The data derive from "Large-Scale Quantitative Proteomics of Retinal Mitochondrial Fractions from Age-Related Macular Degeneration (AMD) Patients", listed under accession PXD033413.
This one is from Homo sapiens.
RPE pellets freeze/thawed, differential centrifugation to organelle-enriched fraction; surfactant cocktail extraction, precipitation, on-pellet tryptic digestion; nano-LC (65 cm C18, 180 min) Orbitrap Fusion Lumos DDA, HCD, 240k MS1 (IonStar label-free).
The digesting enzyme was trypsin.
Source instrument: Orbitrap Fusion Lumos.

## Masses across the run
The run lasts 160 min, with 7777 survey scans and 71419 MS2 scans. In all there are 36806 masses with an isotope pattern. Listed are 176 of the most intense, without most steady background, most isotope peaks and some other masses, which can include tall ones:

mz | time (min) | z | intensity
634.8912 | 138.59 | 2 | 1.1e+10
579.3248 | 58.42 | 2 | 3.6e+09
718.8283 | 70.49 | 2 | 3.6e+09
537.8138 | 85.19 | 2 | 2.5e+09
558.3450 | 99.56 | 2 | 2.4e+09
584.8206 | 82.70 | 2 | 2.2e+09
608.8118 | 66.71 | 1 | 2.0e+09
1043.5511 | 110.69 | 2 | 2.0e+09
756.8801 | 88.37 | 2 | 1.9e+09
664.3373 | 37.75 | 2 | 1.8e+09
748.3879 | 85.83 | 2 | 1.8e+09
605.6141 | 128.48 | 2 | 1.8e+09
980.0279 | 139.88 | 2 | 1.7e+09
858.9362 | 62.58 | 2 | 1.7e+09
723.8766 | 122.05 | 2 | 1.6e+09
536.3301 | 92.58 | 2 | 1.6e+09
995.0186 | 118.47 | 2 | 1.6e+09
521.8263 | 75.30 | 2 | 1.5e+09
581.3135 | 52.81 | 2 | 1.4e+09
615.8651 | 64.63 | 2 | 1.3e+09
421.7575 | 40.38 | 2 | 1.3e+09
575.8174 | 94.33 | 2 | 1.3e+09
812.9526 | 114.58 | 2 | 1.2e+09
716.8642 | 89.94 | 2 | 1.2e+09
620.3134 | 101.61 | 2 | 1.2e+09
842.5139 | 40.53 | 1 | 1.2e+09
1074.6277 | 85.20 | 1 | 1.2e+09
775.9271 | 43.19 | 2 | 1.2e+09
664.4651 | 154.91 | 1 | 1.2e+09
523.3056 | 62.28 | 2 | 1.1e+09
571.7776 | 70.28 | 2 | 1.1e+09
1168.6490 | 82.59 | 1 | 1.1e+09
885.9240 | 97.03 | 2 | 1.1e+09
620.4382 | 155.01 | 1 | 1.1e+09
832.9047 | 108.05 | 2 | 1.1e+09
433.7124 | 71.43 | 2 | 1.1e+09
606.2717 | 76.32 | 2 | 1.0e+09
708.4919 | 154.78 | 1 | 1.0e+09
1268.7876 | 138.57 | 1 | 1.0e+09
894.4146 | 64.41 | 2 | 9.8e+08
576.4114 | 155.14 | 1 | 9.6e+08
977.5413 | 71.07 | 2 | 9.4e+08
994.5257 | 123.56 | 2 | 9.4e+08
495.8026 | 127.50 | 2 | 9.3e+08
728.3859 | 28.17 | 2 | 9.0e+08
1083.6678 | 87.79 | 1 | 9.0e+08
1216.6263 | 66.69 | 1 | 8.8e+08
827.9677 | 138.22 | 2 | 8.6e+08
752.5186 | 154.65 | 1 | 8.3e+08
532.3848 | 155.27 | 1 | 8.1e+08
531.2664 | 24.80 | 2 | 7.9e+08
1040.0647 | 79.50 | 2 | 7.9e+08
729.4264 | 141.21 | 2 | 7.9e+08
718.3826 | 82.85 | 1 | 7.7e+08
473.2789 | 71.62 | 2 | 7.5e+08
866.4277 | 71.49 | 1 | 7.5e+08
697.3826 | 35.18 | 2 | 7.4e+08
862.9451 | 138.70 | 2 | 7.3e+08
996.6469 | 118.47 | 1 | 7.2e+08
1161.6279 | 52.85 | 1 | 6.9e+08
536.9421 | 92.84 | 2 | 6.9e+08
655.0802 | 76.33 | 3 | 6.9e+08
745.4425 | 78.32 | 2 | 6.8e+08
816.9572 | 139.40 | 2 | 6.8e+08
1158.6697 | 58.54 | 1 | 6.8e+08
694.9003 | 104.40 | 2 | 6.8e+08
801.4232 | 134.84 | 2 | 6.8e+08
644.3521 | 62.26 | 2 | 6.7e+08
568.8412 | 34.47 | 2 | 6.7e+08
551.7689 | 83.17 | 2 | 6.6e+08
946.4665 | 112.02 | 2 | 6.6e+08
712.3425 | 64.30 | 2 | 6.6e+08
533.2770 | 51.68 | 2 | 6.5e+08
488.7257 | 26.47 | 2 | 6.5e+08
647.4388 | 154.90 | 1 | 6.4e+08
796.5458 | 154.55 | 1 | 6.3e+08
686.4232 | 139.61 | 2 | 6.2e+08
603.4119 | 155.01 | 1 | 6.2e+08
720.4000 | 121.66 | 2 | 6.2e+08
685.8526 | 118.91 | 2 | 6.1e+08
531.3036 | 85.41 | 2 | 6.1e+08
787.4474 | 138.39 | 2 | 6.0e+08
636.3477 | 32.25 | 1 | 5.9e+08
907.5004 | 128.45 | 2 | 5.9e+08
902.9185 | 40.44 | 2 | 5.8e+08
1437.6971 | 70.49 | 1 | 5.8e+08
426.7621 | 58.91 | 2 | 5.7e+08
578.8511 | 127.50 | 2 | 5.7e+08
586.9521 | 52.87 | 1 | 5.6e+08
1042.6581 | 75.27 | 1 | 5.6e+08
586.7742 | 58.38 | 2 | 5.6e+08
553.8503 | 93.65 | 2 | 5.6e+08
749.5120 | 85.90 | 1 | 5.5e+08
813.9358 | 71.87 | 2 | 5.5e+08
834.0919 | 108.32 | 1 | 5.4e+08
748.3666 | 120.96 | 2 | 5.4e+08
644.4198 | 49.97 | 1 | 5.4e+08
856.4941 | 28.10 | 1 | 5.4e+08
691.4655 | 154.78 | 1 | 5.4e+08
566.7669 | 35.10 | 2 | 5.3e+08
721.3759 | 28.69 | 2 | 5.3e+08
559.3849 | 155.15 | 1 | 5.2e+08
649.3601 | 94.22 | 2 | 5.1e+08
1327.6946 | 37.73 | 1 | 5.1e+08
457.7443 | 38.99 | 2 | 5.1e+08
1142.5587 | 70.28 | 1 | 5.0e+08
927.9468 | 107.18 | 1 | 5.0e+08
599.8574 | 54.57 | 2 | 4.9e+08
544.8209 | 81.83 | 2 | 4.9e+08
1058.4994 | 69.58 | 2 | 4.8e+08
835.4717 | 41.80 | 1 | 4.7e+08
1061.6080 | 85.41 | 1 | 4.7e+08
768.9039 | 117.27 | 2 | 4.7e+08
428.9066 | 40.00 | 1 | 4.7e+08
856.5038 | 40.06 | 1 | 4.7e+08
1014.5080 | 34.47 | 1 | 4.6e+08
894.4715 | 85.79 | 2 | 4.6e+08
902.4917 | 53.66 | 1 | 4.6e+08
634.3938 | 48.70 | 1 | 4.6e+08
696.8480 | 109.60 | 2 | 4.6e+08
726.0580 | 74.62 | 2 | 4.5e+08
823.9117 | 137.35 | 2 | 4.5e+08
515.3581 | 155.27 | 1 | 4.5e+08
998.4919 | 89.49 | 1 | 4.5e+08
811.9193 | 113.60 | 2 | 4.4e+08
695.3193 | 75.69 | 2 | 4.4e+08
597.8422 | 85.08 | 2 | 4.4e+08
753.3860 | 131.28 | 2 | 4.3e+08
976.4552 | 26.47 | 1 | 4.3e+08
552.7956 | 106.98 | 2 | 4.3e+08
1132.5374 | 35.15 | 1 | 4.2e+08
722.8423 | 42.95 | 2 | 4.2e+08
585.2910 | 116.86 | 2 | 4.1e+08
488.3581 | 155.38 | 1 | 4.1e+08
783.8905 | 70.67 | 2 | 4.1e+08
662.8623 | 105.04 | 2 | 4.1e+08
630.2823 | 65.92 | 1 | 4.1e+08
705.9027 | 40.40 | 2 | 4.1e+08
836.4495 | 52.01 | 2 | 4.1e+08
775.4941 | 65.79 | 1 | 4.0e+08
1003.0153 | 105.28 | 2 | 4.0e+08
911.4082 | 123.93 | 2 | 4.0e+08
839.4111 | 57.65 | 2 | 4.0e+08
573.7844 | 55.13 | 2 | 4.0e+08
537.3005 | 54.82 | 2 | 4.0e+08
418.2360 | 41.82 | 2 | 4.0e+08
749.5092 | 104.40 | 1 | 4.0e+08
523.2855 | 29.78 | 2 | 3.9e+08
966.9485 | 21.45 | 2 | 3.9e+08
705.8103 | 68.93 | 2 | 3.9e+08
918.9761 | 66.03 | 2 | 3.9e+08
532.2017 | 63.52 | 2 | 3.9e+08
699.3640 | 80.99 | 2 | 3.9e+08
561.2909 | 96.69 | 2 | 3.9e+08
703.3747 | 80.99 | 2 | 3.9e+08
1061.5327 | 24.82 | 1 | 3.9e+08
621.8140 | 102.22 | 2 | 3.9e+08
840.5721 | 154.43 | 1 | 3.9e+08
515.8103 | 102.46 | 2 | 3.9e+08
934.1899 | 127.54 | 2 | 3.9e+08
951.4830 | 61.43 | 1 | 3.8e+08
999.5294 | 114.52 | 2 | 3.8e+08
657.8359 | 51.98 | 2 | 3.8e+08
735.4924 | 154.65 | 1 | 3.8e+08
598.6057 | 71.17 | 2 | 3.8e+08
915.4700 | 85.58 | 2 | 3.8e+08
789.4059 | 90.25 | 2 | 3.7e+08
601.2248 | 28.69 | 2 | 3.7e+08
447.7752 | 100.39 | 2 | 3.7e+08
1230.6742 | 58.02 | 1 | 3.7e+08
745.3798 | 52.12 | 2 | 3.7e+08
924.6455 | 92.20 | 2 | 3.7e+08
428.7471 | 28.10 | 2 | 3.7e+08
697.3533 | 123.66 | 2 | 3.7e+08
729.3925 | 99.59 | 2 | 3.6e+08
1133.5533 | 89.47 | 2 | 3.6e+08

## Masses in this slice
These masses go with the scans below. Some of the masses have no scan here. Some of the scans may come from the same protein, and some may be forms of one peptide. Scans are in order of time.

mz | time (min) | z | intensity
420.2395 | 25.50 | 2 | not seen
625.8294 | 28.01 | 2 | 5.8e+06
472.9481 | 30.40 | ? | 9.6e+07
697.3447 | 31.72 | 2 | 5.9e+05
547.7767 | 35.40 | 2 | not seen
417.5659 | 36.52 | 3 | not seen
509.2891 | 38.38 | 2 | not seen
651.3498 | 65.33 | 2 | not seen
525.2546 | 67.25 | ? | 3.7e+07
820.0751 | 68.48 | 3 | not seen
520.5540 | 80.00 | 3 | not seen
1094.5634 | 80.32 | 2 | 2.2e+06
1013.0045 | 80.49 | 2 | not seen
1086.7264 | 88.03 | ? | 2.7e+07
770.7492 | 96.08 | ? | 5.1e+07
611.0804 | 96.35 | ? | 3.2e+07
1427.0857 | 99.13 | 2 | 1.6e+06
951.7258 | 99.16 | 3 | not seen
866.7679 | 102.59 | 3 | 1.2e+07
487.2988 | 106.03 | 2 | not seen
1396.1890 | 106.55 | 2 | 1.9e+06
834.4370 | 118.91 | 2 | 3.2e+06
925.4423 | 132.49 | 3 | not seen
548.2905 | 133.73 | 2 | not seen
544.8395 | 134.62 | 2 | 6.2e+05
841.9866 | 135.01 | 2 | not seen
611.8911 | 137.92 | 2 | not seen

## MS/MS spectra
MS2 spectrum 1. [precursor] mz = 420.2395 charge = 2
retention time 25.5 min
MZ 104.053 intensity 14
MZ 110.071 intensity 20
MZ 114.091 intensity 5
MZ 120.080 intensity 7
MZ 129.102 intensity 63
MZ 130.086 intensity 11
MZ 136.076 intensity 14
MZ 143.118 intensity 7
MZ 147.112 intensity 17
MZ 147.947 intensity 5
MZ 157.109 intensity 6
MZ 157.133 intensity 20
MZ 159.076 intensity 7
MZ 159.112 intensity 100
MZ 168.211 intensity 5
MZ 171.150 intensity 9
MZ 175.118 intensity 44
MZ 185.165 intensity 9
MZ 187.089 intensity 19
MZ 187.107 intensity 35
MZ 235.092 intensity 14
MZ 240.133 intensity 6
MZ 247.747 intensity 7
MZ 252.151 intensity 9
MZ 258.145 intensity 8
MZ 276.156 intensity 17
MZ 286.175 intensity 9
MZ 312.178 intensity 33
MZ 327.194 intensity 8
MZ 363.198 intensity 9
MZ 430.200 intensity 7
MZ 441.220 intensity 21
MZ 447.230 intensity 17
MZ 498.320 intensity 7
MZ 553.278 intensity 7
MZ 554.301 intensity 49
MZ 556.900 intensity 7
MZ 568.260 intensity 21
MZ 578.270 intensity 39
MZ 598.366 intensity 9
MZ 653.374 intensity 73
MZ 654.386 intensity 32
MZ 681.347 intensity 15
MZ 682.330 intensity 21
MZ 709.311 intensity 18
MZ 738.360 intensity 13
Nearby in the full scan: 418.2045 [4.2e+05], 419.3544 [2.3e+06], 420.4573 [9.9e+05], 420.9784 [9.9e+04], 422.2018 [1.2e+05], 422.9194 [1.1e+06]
Ranking: {"VSVELHR": "moderate"}
Source protein: Cadherin EGF LAG seven-pass G-type receptor 1 (CELSR1, Q9NYQ6), if the peptide is right
Fragment matches:
- 110.071: imm. H
- 157.109: y1-H2O
- 159.112: a2
- 175.118: y1
- 187.107: b2
- 286.175: b3
- 312.178: y2
- 327.194: y5^2
- 554.301: y4
- 653.374: y5

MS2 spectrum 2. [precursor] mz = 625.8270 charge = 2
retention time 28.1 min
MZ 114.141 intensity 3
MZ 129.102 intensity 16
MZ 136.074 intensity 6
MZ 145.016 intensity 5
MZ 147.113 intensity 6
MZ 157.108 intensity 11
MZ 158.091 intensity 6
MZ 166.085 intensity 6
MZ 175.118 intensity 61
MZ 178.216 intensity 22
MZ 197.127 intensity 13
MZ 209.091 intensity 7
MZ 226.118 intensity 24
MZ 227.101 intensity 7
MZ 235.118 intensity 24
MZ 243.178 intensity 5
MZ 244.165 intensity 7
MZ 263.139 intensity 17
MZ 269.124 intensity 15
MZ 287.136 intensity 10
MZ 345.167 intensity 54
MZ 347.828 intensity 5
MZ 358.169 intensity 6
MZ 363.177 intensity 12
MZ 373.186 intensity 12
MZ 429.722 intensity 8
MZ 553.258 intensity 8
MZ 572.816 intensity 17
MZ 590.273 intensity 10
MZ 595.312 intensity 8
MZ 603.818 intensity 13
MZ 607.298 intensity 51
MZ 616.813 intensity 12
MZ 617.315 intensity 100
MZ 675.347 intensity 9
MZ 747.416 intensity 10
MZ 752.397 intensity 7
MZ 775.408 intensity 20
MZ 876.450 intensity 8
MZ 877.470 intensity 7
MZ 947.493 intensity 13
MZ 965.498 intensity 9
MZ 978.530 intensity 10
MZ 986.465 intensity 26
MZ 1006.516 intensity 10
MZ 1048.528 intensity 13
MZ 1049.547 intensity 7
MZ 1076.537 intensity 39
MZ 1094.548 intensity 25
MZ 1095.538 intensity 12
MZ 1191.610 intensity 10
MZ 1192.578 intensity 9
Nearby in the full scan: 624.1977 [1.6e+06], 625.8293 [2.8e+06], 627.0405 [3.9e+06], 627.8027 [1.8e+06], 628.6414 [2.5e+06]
Ranking: {"RENVYLTAER": "very strong"}
Source protein: Retinol dehydrogenase 10 (RDH10, Q8IZV5)
Fragment matches:
- 136.074: imm. Y
- 157.108: y1-H2O
- 158.091: y1-NH3
- 175.118: y1
- 263.139: int(VY)
- 269.124: b2-NH3
- 287.136: y2-NH3
- 358.169: y3-NH3
- 429.722: b7-H2O^2
- 616.813: prec-H2O^2
- 617.315: prec-NH3^2
- 747.416: a6
- 752.397: y6
- 775.408: b6
- 876.450: b7
- 947.493: b8
- 965.498: y8
- 1076.537: b9
- 1094.548: y9

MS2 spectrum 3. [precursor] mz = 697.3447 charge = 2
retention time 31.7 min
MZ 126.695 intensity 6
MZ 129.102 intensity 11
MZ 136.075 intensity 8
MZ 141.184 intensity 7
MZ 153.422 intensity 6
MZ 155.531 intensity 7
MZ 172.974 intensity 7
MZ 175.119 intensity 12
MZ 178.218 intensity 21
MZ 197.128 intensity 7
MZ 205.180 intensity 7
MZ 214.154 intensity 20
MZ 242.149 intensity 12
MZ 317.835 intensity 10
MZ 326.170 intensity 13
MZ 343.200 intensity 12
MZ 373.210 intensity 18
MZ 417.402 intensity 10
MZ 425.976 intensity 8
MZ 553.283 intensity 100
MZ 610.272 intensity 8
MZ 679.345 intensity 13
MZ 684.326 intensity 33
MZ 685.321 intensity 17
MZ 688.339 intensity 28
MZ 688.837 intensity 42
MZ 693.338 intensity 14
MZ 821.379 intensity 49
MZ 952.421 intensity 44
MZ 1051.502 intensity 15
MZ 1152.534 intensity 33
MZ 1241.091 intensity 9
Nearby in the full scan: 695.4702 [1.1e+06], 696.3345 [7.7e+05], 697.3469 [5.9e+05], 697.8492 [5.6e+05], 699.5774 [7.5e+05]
Ranking: {"QLTVMHMPGHSR": "very strong"}
Source protein: Acyl-coenzyme A thioesterase MBLAC2 (MBLAC2, Q68D91)
Fragment matches:
- 175.119: y1
- 214.154: a2
- 242.149: b2
- 326.170: b3-NH3
- 343.200: b3
- 553.283: y5
- 684.326: y6
- 688.339: prec-H2O^2
- 688.837: prec-NH3^2
- 693.338: b6-NH3
- 821.379: y7
- 952.421: y8
- 1051.502: y9
- 1152.534: y10

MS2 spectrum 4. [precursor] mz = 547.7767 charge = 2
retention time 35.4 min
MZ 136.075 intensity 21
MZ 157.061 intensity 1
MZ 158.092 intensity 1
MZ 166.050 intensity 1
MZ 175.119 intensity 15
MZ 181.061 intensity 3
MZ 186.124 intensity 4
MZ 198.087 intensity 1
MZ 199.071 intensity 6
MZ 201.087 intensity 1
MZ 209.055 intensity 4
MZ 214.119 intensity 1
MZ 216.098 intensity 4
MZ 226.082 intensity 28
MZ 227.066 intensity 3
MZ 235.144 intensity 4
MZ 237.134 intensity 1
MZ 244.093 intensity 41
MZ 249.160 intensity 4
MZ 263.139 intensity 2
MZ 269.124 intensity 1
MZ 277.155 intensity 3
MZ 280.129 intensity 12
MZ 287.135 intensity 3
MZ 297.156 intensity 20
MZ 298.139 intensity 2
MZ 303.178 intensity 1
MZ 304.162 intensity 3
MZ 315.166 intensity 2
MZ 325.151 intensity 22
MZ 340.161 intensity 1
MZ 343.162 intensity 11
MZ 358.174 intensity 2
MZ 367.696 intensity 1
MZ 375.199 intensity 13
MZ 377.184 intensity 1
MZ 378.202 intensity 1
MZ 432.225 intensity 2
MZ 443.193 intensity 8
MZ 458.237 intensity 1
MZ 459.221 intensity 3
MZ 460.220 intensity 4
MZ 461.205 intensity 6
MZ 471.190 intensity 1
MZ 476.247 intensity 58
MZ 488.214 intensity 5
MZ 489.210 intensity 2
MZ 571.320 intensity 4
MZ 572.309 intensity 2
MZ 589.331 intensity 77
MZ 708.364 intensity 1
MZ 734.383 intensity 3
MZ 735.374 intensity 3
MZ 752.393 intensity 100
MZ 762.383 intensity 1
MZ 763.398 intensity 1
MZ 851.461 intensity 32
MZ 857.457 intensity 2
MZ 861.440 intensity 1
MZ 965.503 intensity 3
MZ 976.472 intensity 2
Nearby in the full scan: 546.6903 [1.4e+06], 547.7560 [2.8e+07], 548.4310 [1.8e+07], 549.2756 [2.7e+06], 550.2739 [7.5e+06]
Relative to scan 2, this peptide measures about 156.10 Da lighter. Shared peaks include that scan's y1, y6 and y8.
Ranking: {"ENVYLTAER": "very strong"}
Source protein: Retinol dehydrogenase 10 (RDH10, Q8IZV5)
Fragment matches:
- 136.075: imm. Y
- 158.092: y1-NH3
- 175.119: y1
- 186.124: int(NV-CO)
- 201.087: int(AE)
- 214.119: int(NV)
- 216.098: a2
- 226.082: b2-H2O
- 227.066: b2-NH3
- 235.144: int(VY-CO)
- 244.093: b2
- 249.160: int(YL-CO)
- 263.139: int(VY)
- 277.155: int(YL)
- 287.135: y2-NH3
- 304.162: y2
- 315.166: a3
- 325.151: b3-H2O
- 343.162: b3
- 358.174: y3-NH3
- 367.696: y6-H2O^2
- 375.199: y3
- 377.184: int(NVY)
- 378.202: int(YLT)
- 458.237: y4-H2O
- 459.221: y4-NH3
- 476.247: y4
- 488.214: b4-H2O
- 571.320: y5-H2O
- 572.309: y5-NH3
- 589.331: y5
- 734.383: y6-H2O
- 735.374: y6-NH3
- 752.393: y6
- 851.461: y7
- 965.503: y8

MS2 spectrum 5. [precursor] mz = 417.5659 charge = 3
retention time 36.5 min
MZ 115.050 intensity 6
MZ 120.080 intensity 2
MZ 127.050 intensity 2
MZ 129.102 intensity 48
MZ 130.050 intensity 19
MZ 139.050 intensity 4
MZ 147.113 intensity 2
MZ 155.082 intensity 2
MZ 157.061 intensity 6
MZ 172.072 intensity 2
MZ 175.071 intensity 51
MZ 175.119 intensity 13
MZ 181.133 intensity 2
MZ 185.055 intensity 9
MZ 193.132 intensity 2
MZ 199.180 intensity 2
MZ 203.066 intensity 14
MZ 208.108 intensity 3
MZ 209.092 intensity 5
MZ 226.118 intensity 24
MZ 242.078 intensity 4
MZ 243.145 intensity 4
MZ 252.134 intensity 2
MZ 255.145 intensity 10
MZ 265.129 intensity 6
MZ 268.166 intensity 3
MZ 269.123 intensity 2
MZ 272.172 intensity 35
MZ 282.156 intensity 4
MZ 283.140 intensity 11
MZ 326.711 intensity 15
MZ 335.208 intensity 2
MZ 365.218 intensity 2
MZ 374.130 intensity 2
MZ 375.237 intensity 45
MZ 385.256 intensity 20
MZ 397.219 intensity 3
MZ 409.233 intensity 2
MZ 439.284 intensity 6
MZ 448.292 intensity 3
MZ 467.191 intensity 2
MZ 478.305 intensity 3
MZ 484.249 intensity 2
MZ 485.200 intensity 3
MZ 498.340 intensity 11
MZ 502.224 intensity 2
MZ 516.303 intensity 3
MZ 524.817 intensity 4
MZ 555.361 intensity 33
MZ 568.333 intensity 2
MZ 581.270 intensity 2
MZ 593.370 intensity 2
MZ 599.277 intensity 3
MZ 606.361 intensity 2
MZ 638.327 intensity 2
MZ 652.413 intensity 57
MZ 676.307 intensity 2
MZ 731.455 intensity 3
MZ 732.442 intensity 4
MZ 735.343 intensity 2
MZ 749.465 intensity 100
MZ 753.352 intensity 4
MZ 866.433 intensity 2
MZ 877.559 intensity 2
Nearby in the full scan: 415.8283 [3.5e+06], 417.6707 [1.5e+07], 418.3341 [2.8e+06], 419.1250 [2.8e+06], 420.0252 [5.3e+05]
Ranking: {"DSGNKPPGLLPR": "very strong"}
Source protein: Glutathione S-transferase kappa 1 (GSTK1, Q9Y2Q3)
Fragment matches:
- 155.082: int(PG)
- 172.072: int(GN)
- 175.071: a2
- 175.119: y1
- 185.055: b2-H2O
- 193.132: y3^2
- 203.066: b2
- 242.078: b3-H2O
- 243.145: int(NK)
- 252.134: int(PPG)
- 255.145: y2-NH3
- 268.166: int(PGL)
- 272.172: y2
- 326.711: y6^2
- 365.218: int(PPGL)
- 374.130: b4
- 375.237: y7^2
- 385.256: y3
- 397.219: int(GNKP)
- 439.284: y8^2
- 478.305: int(PPGLL)
- 485.200: b5-NH3
- 498.340: y4
- 502.224: b5
- 516.303: y10-NH3^2
- 524.817: y10^2
- 555.361: y5
- 568.333: y11^2
- 581.270: b6-H2O
- 599.277: b6
- 652.413: y6
- 732.442: y7-NH3
- 735.343: b8-H2O
- 749.465: y7
- 753.352: b8
- 866.433: b9
- 877.559: y8

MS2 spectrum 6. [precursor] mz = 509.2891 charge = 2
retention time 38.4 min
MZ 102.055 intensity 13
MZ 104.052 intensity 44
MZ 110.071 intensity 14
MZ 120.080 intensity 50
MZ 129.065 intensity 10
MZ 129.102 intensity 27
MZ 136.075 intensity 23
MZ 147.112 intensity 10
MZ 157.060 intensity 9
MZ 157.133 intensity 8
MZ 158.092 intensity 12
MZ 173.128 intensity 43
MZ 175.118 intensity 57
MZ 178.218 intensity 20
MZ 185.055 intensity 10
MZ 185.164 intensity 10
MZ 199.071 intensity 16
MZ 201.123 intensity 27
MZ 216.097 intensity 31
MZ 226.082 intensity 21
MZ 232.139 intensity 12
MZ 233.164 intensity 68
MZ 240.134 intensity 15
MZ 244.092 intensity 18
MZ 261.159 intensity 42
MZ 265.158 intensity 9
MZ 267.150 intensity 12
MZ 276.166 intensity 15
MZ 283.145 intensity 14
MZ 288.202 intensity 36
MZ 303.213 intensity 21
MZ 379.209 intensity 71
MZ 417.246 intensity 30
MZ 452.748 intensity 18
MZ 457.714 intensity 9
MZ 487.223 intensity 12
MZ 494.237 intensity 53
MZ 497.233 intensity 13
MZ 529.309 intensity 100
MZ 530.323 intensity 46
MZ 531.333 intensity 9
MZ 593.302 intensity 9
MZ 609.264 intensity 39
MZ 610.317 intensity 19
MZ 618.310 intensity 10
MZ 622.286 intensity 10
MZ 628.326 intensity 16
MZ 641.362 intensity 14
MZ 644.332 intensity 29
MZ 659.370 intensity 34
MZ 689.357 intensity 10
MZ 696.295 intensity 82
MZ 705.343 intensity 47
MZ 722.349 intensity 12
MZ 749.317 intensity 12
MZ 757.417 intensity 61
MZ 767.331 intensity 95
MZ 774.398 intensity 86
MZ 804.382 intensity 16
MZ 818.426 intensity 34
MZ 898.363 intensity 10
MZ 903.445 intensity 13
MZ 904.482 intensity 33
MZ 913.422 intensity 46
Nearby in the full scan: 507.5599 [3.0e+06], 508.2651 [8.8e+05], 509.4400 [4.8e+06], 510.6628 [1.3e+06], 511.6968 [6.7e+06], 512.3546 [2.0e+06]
Ranking: {"IFLDPEKR": "very strong"}
Source protein: Procollagen-lysine,2-oxoglutarate 5-dioxygenase 1 (PLOD1, Q02809)
Fragment matches:
- 102.055: imm. E
- 120.080: imm. F
- 158.092: y1-NH3
- 175.118: y1
- 233.164: a2
- 261.159: b2
- 265.158: y4^2
- 303.213: y2
- 379.209: y6^2
- 452.748: y7^2
- 529.309: y4
- 644.332: y5
- 757.417: y6
- 904.482: y7
Apparently also in the isolation window: EKEQLMASDDFGR, charge 3, m/z 509.24; its peaks: y2 232.139, y4 494.237, y5 609.264, b5 628.326, y6 696.295, y7 767.331

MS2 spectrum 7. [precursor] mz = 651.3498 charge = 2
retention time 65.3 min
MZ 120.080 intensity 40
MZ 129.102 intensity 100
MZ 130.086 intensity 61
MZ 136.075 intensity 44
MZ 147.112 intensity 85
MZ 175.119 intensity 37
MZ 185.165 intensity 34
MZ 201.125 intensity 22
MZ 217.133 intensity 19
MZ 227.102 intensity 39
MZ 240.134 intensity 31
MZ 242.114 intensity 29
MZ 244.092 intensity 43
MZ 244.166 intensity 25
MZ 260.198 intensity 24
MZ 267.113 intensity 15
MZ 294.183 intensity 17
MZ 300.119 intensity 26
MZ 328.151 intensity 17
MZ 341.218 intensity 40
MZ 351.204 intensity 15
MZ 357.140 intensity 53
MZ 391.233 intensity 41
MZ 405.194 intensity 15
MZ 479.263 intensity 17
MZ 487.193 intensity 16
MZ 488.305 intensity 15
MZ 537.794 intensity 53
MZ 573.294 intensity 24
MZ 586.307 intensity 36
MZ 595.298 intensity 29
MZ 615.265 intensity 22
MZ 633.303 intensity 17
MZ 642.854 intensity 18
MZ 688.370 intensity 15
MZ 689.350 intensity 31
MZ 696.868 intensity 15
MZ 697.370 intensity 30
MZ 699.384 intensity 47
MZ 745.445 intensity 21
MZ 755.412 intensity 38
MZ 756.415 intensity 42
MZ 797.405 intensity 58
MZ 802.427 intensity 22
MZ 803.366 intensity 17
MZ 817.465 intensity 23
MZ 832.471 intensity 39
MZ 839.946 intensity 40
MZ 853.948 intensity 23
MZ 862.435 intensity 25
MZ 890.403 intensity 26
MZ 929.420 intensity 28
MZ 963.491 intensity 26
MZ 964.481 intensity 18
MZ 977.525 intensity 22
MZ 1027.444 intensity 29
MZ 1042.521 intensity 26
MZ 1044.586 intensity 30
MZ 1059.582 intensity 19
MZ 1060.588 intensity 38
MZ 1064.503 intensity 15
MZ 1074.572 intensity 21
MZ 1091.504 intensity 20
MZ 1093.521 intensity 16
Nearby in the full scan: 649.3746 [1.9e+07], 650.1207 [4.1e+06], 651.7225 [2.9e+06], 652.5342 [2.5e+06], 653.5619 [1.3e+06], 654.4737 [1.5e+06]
Ranking: {"(+42.01)-AQDLSEKDLLK": "very strong"}
Source protein: Guanine nucleotide-binding protein G(I)/G(S)/G(O) subunit gamma-T2 (GNGT2, O14610)
Fragment matches:
- 129.102: y1-H2O
- 130.086: y1-NH3
- 147.112: y1
- 242.114: b2
- 260.198: y2
- 357.140: b3
- 488.305: y4
- 586.307: y10-NH3^2
- 745.445: y6
- 832.471: y7
- 929.420: b8
- 1060.588: y9

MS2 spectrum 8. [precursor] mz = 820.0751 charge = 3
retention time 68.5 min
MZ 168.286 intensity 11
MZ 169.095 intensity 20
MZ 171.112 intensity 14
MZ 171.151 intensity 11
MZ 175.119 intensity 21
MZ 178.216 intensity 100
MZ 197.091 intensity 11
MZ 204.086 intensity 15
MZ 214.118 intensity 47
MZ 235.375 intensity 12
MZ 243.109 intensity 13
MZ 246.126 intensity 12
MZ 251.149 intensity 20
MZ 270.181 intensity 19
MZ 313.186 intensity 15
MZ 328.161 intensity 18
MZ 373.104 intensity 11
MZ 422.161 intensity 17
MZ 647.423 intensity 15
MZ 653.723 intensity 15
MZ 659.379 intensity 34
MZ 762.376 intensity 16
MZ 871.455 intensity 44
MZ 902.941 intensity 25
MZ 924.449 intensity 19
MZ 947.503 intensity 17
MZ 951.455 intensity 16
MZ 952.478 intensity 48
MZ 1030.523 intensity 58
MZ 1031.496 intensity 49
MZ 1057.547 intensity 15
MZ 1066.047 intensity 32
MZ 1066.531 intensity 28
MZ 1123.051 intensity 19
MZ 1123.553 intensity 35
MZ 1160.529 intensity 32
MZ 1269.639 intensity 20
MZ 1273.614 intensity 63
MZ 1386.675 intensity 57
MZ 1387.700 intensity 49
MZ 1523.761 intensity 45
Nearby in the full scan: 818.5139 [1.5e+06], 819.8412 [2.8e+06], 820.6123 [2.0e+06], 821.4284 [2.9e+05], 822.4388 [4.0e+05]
Ranking: {"VNNAGVVSGHHLLEC(+57.02)PDELIER": "very strong"}
Source protein: Retinol dehydrogenase 10 (RDH10, Q8IZV5)
Fragment matches:
- 175.119: y1
- 197.091: b2-NH3
- 214.118: b2
- 243.109: int(NAG)
- 251.149: int(HL)
- 328.161: b3
- 659.379: y5
- 762.376: y12^2
- 871.455: y7
- 902.941: y15^2
- 952.478: y16^2
- 1030.523: y18^2
- 1031.496: y8
- 1066.047: y19^2
- 1123.051: y20^2
- 1123.553: y20^2+i
- 1160.529: y9
- 1273.614: y10
- 1386.675: y11
- 1523.761: y12

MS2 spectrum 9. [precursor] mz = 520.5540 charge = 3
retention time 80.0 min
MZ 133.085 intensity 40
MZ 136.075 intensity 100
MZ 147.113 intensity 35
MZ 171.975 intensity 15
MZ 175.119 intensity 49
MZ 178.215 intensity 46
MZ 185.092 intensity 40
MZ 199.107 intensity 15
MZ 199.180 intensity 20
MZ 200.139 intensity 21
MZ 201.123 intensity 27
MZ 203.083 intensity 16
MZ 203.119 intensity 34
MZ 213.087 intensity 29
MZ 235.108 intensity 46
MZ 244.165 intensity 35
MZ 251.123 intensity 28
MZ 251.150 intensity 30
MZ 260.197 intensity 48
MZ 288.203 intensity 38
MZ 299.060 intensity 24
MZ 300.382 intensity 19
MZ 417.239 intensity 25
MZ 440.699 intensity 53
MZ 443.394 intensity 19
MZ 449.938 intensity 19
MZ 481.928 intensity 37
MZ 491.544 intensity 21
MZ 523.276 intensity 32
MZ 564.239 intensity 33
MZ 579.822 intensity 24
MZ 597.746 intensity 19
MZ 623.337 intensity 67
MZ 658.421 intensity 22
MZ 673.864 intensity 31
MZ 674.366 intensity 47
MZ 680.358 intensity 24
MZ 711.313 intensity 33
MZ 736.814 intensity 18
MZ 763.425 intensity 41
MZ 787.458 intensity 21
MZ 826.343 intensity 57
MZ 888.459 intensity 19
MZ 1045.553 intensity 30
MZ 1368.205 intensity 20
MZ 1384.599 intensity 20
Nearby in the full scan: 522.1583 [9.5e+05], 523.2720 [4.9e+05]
Ranking: {"SPPEEPPDFC(+57.02)C(+57.02)PK": "strong"}
Source protein: NF-kappa-B essential modulator (IKBKG, Q9Y6K9)
Fragment matches:
- 147.113: y1
- 185.092: b2
- 244.165: y2
- 491.544: y12^3
- 736.814: y12^2

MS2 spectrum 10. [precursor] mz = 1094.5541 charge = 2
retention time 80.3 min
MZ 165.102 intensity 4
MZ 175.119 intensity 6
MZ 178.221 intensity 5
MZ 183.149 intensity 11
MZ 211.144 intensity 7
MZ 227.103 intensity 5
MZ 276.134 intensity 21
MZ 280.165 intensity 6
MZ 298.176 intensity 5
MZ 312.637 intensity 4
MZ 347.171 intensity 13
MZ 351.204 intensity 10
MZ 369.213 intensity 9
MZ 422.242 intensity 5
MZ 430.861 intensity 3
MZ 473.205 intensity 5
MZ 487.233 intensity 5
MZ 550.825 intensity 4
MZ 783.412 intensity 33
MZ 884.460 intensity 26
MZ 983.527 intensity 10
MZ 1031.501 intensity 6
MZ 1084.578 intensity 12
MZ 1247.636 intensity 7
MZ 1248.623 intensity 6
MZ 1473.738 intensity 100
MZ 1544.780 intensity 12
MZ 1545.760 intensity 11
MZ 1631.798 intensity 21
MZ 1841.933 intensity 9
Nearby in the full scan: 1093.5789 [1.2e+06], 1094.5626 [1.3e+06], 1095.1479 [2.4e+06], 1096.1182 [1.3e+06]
Ranking: {"FQAPISAPEYTVTPSPQQAR": "very strong"}
Source protein: Mitochondrial fission factor (MFF, Q9GZY8)
Fragment matches:
- 175.119: y1
- 183.149: int(PI-CO)
- 211.144: int(PI)
- 227.103: int(PE)
- 276.134: b2
- 280.165: int(PIS-H2O)
- 298.176: int(PIS)
- 347.171: b3
- 369.213: int(APIS)
- 783.412: y7
- 884.460: y8
- 983.527: y9
- 1084.578: y10
- 1247.636: y11
- 1473.738: y13
- 1544.780: y14
- 1631.798: y15
- 1841.933: y17

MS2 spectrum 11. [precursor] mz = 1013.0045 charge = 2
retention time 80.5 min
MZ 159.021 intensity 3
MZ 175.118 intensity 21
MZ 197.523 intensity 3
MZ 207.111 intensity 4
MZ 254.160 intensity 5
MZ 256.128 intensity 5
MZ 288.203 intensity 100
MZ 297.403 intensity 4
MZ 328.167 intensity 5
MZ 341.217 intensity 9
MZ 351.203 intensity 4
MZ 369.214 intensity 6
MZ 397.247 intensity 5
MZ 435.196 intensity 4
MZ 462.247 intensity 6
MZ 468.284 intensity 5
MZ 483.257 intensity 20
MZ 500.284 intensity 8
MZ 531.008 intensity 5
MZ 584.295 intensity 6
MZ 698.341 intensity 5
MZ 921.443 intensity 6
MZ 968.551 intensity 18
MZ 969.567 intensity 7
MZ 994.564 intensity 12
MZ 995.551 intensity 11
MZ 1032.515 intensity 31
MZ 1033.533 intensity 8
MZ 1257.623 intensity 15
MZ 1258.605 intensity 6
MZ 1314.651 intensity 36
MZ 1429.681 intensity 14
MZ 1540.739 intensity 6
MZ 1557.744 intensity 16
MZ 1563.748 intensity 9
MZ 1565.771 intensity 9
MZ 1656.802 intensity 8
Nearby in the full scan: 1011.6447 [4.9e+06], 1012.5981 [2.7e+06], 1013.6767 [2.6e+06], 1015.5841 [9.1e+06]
Ranking: {"APSIVQDGPQPSSGLEGMVR": "strong"}
Source protein: FERM, ARHGEF and pleckstrin domain-containing protein 2 (FARP2, O94887)
Fragment matches:
- 175.118: y1
- 256.128: b3
- 341.217: a4
- 351.203: b4-H2O
- 369.214: b4
- 397.247: int(PSIV)
- 462.247: y4
- 468.284: b5
- 1032.515: y10
- 1257.623: y12
- 1314.651: y13
- 1429.681: y14
- 1557.744: y15
- 1563.748: b16
- 1656.802: y16

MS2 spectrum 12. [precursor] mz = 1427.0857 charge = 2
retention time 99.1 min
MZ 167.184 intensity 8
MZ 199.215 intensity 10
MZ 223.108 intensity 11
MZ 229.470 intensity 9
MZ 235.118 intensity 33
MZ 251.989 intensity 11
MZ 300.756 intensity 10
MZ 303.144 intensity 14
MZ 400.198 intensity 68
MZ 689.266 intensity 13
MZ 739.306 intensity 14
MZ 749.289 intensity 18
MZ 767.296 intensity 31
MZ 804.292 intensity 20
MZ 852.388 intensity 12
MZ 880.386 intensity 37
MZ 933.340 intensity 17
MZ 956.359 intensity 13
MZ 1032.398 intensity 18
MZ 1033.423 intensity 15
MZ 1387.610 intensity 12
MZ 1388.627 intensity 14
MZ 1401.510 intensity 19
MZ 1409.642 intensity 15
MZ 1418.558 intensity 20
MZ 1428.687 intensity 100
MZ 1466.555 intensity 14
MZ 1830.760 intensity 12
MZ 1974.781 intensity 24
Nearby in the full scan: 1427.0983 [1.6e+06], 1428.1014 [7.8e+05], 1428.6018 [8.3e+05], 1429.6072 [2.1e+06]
Ranking: {"SYYESHLGSSYITDSMVEDC(+57.02)EPHF": "strong"}
Source protein: Glycerophosphodiester phosphodiesterase 1 (GDE1, Q9NZC3)
Fragment matches:
- 223.108: a2
- 235.118: int(PH)
- 303.144: y2
- 400.198: y3
- 689.266: y5
- 739.306: a6
- 749.289: b6-H2O
- 767.296: b6
- 804.292: y6
- 852.388: a7
- 880.386: b7
- 933.340: y7
- 1032.398: y8
- 1387.610: b12
- 1418.558: prec-NH3^2
- 1466.555: y12

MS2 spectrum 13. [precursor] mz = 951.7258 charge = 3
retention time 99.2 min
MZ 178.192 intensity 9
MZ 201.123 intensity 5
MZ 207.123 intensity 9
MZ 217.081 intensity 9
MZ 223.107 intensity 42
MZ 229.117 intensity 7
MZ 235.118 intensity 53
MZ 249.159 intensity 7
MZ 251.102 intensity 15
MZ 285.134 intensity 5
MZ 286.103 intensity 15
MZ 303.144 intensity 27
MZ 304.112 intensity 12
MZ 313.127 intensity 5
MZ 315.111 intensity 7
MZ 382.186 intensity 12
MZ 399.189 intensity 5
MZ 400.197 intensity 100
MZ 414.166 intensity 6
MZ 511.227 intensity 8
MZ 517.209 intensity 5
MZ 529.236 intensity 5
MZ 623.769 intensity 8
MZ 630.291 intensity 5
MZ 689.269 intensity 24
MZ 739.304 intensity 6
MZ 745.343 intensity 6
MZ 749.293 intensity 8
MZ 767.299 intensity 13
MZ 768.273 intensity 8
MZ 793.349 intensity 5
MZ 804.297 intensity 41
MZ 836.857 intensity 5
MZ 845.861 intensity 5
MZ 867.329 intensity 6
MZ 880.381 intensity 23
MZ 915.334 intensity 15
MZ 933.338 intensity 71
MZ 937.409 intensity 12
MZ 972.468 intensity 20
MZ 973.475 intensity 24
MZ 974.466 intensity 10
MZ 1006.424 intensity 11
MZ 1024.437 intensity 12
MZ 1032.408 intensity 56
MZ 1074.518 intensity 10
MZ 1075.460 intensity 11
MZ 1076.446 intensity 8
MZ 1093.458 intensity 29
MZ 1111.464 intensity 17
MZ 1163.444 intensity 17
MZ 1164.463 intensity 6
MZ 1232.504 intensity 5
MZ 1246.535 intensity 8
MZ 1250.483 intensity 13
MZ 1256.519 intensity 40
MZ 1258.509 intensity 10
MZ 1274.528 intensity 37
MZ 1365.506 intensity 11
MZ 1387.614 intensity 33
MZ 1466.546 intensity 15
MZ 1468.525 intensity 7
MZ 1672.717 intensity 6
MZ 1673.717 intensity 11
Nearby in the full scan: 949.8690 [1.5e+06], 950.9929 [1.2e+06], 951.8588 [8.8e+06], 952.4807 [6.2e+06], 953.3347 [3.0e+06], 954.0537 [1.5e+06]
The same neutral mass as scan 12, in a different charge state and at about the same time. Recurring here: that scan's b12, y2, y3, y5, y6, y7, y8 and y12.
Ranking: {"SYYESHLGSSYITDSMVEDC(+57.02)EPHF": "very strong"}
Source protein: Glycerophosphodiester phosphodiesterase 1 (GDE1, Q9NZC3)
Fragment matches:
- 201.123: int(VE-CO)
- 207.123: int(PH-CO)
- 217.081: int(ES)
- 223.107: a2
- 229.117: int(VE)
- 235.118: int(PH)
- 251.102: b2
- 285.134: y2-H2O
- 286.103: int(TDS-H2O)
- 303.144: y2
- 304.112: int(TDS)
- 382.186: y3-H2O
- 400.197: y3
- 414.166: b3
- 511.227: y4-H2O
- 529.236: y4
- 689.269: y5
- 739.304: a6
- 749.293: b6-H2O
- 767.299: b6
- 793.349: b14-H2O^2
- 804.297: y6
- 836.857: b15-H2O^2
- 845.861: b15^2
- 880.381: b7
- 915.334: y7-H2O
- 933.338: y7
- 937.409: b8
- 1006.424: b9-H2O
- 1024.437: b9
- 1032.408: y8
- 1093.458: b10-H2O
- 1111.464: b10
- 1163.444: y9
- 1246.535: a11
- 1250.483: y10
- 1256.519: b11-H2O
- 1274.528: b11
- 1365.506: y11
- 1387.614: b12
- 1466.546: y12
- 1672.717: b15-H2O
- 1673.717: b15-H2O+i

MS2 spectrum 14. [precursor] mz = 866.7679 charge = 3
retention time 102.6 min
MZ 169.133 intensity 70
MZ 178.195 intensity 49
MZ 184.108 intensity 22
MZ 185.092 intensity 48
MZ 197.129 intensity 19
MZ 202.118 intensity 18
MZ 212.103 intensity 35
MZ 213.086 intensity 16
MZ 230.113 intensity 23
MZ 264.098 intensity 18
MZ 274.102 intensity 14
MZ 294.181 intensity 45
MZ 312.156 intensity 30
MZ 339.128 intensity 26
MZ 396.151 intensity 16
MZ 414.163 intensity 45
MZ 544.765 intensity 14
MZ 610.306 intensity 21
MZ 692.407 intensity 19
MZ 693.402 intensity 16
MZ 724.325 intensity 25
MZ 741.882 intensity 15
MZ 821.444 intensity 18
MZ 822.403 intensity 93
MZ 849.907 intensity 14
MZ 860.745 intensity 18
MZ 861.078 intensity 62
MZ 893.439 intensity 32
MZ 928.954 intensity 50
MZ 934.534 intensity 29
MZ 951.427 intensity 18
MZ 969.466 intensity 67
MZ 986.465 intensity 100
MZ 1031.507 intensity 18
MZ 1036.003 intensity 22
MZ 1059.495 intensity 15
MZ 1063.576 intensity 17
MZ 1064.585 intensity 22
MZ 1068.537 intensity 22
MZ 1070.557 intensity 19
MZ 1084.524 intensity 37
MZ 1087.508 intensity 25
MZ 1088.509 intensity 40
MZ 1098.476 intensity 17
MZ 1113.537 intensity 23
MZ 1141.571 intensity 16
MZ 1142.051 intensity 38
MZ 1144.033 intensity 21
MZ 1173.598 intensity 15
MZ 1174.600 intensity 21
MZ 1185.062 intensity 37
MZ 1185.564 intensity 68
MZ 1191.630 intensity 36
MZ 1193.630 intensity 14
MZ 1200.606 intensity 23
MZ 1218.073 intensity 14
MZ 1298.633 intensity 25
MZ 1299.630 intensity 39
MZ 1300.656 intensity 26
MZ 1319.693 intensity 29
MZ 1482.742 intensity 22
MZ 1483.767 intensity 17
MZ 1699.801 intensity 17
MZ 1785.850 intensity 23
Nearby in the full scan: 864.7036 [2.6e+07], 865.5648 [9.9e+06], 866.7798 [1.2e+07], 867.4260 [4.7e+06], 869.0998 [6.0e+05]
Ranking: no reliable match

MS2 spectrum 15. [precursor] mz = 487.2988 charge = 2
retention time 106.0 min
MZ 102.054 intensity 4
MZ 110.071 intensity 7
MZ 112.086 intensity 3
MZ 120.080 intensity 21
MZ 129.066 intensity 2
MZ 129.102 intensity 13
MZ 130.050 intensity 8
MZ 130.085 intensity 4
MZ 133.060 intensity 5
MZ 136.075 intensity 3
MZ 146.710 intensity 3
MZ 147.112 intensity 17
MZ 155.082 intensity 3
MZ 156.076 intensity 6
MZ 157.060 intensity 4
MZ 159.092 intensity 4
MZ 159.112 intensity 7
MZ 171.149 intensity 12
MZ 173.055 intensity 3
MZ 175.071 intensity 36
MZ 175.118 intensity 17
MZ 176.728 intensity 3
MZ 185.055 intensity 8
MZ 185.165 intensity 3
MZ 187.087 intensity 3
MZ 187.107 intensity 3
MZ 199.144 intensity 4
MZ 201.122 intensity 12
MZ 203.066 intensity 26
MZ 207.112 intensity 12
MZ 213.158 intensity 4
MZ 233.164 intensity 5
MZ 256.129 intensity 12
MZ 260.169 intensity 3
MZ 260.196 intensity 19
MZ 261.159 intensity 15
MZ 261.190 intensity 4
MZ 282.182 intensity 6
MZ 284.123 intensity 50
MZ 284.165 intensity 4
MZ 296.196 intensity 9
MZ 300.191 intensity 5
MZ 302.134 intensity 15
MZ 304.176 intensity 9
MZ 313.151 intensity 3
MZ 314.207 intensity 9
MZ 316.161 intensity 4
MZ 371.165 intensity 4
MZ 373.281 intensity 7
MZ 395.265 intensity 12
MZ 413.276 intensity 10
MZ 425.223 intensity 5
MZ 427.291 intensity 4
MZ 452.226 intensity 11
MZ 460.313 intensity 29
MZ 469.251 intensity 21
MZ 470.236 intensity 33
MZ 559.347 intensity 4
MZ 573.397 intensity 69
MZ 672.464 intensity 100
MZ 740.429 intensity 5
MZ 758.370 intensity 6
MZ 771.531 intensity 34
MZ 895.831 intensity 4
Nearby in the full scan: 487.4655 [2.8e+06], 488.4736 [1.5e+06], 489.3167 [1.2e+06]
Ranking: {"DSVVLSLLK": "very strong"}
Source protein: Centromere/kinetochore protein zw10 homolog (ZW10, O43264)
Fragment matches:
- 129.102: y1-H2O
- 130.085: y1-NH3
- 147.112: y1
- 159.112: int(SV-CO)
- 171.149: int(VV-CO)
- 175.071: a2
- 185.055: b2-H2O
- 185.165: int(VL-CO)
- 187.107: int(SV)
- 199.144: int(VV)
- 201.122: int(LS)
- 203.066: b2
- 213.158: int(VL)
- 260.196: y2
- 282.182: int(VLS-H2O)
- 284.123: b3-H2O
- 296.196: int(LSL-H2O)
- 300.191: int(VLS)
- 302.134: b3
- 314.207: int(LSL)
- 373.281: y3
- 413.276: int(VLSL)
- 427.291: int(LSLL)
- 460.313: y4
- 573.397: y5
- 672.464: y6
- 771.531: y7

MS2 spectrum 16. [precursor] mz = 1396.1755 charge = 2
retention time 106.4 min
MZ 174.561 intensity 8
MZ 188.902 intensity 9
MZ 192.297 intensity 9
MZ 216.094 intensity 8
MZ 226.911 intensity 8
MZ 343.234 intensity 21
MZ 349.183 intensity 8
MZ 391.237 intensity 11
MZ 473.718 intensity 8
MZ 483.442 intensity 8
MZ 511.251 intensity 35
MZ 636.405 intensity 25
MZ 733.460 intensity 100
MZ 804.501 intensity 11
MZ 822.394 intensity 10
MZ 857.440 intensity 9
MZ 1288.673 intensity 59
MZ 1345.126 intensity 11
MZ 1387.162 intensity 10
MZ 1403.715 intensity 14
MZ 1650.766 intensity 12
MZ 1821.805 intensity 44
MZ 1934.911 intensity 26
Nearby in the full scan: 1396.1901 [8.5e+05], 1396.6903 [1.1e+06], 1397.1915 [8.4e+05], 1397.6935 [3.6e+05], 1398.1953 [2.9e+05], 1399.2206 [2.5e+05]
Ranking: {"QSVNVESILGNSC(+57.02)DPEEEAPPPVPVK": "strong"}
Source protein: Phosphoprotein associated with glycosphingolipid-enriched microdomains 1 (PAG1, Q9NWQ8)
Fragment matches:
- 216.094: b2
- 343.234: y3
- 511.251: b5-NH3
- 636.405: y6
- 733.460: y7
- 804.501: y8
- 857.440: b8
- 1288.673: y12
- 1387.162: prec-H2O^2
- 1403.715: y13
- 1650.766: y15
- 1821.805: y17
- 1934.911: y18

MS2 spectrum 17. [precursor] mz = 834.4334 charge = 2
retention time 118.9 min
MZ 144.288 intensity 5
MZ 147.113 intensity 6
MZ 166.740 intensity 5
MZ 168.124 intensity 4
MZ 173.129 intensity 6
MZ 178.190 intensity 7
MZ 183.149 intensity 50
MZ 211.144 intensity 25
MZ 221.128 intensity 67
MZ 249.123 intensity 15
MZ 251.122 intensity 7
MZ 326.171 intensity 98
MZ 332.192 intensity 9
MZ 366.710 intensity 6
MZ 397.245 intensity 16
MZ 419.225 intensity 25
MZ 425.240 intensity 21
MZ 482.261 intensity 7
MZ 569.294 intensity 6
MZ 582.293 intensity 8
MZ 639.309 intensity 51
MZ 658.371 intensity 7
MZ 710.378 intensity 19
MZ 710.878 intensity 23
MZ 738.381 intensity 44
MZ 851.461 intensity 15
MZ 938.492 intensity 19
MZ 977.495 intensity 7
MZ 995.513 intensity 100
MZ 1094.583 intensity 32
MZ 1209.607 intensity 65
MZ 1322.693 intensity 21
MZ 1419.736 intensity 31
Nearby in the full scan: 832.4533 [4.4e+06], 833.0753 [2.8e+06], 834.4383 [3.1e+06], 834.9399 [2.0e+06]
Ranking: {"TFPLDVGSIVGYSGQK": "very strong"}
Source protein: Prolyl endopeptidase (PREP, P48147)
Fragment matches:
- 147.113: y1
- 183.149: int(PL-CO)
- 211.144: int(PL)
- 221.128: a2
- 249.123: b2
- 326.171: int(PLD)
- 332.192: y3
- 419.225: y4
- 425.240: int(PLDV)
- 482.261: int(PLDVG)
- 569.294: int(PLDVGS)
- 582.293: y5
- 639.309: y6
- 710.378: y14^2
- 710.878: y14^2+i
- 738.381: y7
- 851.461: y8
- 938.492: y9
- 977.495: y10-H2O
- 995.513: y10
- 1094.583: y11
- 1209.607: y12
- 1322.693: y13
- 1419.736: y14

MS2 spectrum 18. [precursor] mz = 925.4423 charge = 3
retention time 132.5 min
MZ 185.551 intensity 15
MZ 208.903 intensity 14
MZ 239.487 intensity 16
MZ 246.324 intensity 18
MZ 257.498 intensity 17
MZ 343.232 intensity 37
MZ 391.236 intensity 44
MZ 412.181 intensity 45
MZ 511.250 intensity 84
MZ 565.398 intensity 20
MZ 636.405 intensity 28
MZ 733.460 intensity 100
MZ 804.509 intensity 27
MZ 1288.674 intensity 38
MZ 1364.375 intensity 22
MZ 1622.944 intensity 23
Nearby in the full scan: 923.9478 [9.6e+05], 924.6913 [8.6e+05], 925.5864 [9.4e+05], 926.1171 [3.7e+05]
Relative to scan 16, this peptide measures about 17.03 Da lighter. Shared peaks include scan 16's y3, y6, y7 and y12.
Ranking: {"(-17.03)-QSVNVESILGNSC(+57.02)DPEEEAPPPVPVK": "strong"}
Source protein: Phosphoprotein associated with glycosphingolipid-enriched microdomains 1 (PAG1, Q9NWQ8)
Fragment matches:
- 343.232: y3
- 391.236: int(PPPV)
- 412.181: b4
- 511.250: b5
- 636.405: y6
- 733.460: y7
- 1288.674: y12

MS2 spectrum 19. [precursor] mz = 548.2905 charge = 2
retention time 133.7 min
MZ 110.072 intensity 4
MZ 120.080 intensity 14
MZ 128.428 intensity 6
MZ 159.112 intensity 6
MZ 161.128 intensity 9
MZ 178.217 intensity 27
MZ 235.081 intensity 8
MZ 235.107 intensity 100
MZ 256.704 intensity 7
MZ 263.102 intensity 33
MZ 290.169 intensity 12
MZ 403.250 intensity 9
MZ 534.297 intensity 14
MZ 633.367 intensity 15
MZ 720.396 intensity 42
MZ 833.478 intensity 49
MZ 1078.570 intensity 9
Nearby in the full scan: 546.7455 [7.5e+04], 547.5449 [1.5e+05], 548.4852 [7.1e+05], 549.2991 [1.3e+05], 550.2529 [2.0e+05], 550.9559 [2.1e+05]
Ranking: {"DFLSVMLE(+14.02)K": "weak", "DFLSVMLEK(+14.02)": "very weak"}
Same sequence; the site is what is uncertain.
Source protein: Glutathione S-transferase kappa 1 (GSTK1, Q9Y2Q3)
Fragment matches for the first candidate:
- 120.080: imm. F
- 235.107: a2
- 263.102: b2
- 290.169: y2
- 403.250: y3
- 534.297: y4
- 633.367: y5
- 720.396: y6
- 833.478: y7

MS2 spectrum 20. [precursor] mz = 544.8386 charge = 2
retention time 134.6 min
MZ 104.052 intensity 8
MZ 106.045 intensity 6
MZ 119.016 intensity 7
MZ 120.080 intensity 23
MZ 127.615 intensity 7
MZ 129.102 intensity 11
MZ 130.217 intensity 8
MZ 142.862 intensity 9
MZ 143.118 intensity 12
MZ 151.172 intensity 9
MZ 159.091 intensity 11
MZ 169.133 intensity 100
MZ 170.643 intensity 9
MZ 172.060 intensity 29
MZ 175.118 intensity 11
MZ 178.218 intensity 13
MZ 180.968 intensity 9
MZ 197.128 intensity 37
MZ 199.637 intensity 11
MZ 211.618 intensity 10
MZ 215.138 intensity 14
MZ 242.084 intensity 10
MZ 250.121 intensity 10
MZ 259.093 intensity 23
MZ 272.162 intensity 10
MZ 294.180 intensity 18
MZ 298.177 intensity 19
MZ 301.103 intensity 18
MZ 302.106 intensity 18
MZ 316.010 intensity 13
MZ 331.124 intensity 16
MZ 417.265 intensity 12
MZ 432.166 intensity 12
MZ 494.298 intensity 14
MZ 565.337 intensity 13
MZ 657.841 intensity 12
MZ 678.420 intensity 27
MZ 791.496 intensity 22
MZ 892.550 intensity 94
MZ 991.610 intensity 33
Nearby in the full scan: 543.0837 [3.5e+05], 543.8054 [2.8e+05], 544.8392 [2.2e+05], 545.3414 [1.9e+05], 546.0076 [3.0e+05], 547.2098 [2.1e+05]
Ranking: {"PVTLLASLFK": "very strong"}
Source protein: CCA tRNA nucleotidyltransferase 1, mitochondrial (TRNT1, Q96Q11)
Fragment matches:
- 120.080: imm. F
- 129.102: y1-H2O
- 169.133: a2
- 197.128: b2
- 215.138: int(TL)
- 272.162: int(LAS)
- 294.180: y2
- 298.177: b3
- 494.298: y4
- 565.337: y5
- 678.420: y6
- 791.496: y7
- 892.550: y8
- 991.610: y9

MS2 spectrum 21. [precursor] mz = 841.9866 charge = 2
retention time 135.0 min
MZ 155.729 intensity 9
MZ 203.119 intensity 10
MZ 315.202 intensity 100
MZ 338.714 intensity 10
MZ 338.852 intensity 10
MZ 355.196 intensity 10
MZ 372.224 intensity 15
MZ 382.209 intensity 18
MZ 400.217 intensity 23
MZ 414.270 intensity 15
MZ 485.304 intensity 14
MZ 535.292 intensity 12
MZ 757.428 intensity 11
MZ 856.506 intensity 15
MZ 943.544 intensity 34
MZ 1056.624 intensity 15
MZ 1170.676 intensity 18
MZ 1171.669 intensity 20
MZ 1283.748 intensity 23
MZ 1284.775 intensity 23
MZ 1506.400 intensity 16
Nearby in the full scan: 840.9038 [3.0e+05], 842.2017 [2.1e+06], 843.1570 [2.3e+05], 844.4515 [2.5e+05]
Ranking: {"AGLSAINISLDTLVPAK": "strong"}
Source protein: Molybdenum cofactor biosynthesis protein 1 (MOCS1, Q9NZB8)
Fragment matches:
- 315.202: y3
- 372.224: a5
- 382.209: b5-H2O
- 400.217: b5
- 414.270: y4
- 856.506: y8
- 943.544: y9
- 1056.624: y10
- 1170.676: y11
- 1283.748: y12

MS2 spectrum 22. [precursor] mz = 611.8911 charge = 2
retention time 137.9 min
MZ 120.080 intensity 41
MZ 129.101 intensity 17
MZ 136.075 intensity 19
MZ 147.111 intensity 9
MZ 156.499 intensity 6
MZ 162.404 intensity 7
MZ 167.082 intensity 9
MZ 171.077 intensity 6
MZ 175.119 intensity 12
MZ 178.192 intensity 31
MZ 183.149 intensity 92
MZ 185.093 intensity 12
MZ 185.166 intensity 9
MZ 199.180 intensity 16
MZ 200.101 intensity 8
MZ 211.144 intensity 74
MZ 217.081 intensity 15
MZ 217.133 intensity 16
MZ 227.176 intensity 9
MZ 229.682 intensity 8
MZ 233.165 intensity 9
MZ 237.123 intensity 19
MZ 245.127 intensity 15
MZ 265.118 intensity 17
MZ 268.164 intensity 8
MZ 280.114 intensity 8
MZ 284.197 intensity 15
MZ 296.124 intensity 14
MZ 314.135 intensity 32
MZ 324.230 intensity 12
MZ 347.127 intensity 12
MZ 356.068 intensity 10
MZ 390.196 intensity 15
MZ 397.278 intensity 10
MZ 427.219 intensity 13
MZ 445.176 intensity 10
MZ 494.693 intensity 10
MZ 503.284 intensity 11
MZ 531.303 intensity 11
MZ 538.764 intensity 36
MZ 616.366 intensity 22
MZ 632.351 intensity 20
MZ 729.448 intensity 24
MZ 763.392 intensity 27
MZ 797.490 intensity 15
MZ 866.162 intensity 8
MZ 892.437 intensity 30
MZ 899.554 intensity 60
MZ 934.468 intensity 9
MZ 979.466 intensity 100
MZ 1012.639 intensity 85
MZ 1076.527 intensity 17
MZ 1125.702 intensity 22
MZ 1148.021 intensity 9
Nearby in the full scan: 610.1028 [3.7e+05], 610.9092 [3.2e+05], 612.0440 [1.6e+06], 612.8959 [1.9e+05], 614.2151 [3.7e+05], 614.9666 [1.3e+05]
Ranking: unidentified

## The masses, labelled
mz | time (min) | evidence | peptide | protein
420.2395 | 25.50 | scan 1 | VSVELHR (uncertain) | CELSR1, if the peptide is right
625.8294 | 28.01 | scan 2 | RENVYLTAER | RDH10
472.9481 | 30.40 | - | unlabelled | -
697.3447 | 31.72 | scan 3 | QLTVMHMPGHSR | MBLAC2
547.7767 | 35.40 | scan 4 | ENVYLTAER | RDH10
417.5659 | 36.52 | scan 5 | DSGNKPPGLLPR | GSTK1
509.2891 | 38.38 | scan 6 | IFLDPEKR | PLOD1
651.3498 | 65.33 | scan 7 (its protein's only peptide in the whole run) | (+42.01)-AQDLSEKDLLK | GNGT2 (rests on one peptide)
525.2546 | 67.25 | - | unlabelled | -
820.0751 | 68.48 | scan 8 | VNNAGVVSGHHLLEC(+57.02)PDELIER | RDH10
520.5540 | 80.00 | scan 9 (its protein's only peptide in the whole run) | SPPEEPPDFC(+57.02)C(+57.02)PK | IKBKG (rests on one peptide)
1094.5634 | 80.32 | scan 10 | FQAPISAPEYTVTPSPQQAR | MFF
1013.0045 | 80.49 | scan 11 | APSIVQDGPQPSSGLEGMVR | FARP2
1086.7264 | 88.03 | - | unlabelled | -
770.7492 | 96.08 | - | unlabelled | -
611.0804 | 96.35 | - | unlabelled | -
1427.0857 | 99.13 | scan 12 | SYYESHLGSSYITDSMVEDC(+57.02)EPHF | GDE1
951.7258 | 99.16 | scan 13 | SYYESHLGSSYITDSMVEDC(+57.02)EPHF | GDE1
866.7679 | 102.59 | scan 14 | unlabelled | -
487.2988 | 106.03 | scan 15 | DSVVLSLLK | ZW10
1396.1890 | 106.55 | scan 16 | QSVNVESILGNSC(+57.02)DPEEEAPPPVPVK | PAG1
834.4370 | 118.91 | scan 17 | TFPLDVGSIVGYSGQK | PREP
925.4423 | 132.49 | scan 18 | (-17.03)-QSVNVESILGNSC(+57.02)DPEEEAPPPVPVK | PAG1
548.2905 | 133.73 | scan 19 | DFLSVMLE(+14.02)K (site uncertain) | GSTK1
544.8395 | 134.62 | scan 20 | PVTLLASLFK | TRNT1
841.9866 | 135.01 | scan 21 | AGLSAINISLDTLVPAK | MOCS1
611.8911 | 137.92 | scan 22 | unlabelled | -

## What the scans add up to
- Scans 2, 4 and 8: 3 peptides of Retinol dehydrogenase 10 (RDH10, Q8IZV5). These scans cover residues 122-131 and 143-164 of its 341 residues.
- Scans 5 and 19: 2 peptides of Glutathione S-transferase kappa 1 (GSTK1, Q9Y2Q3). These scans cover residues 50-61 and 86-94 of its 226 residues.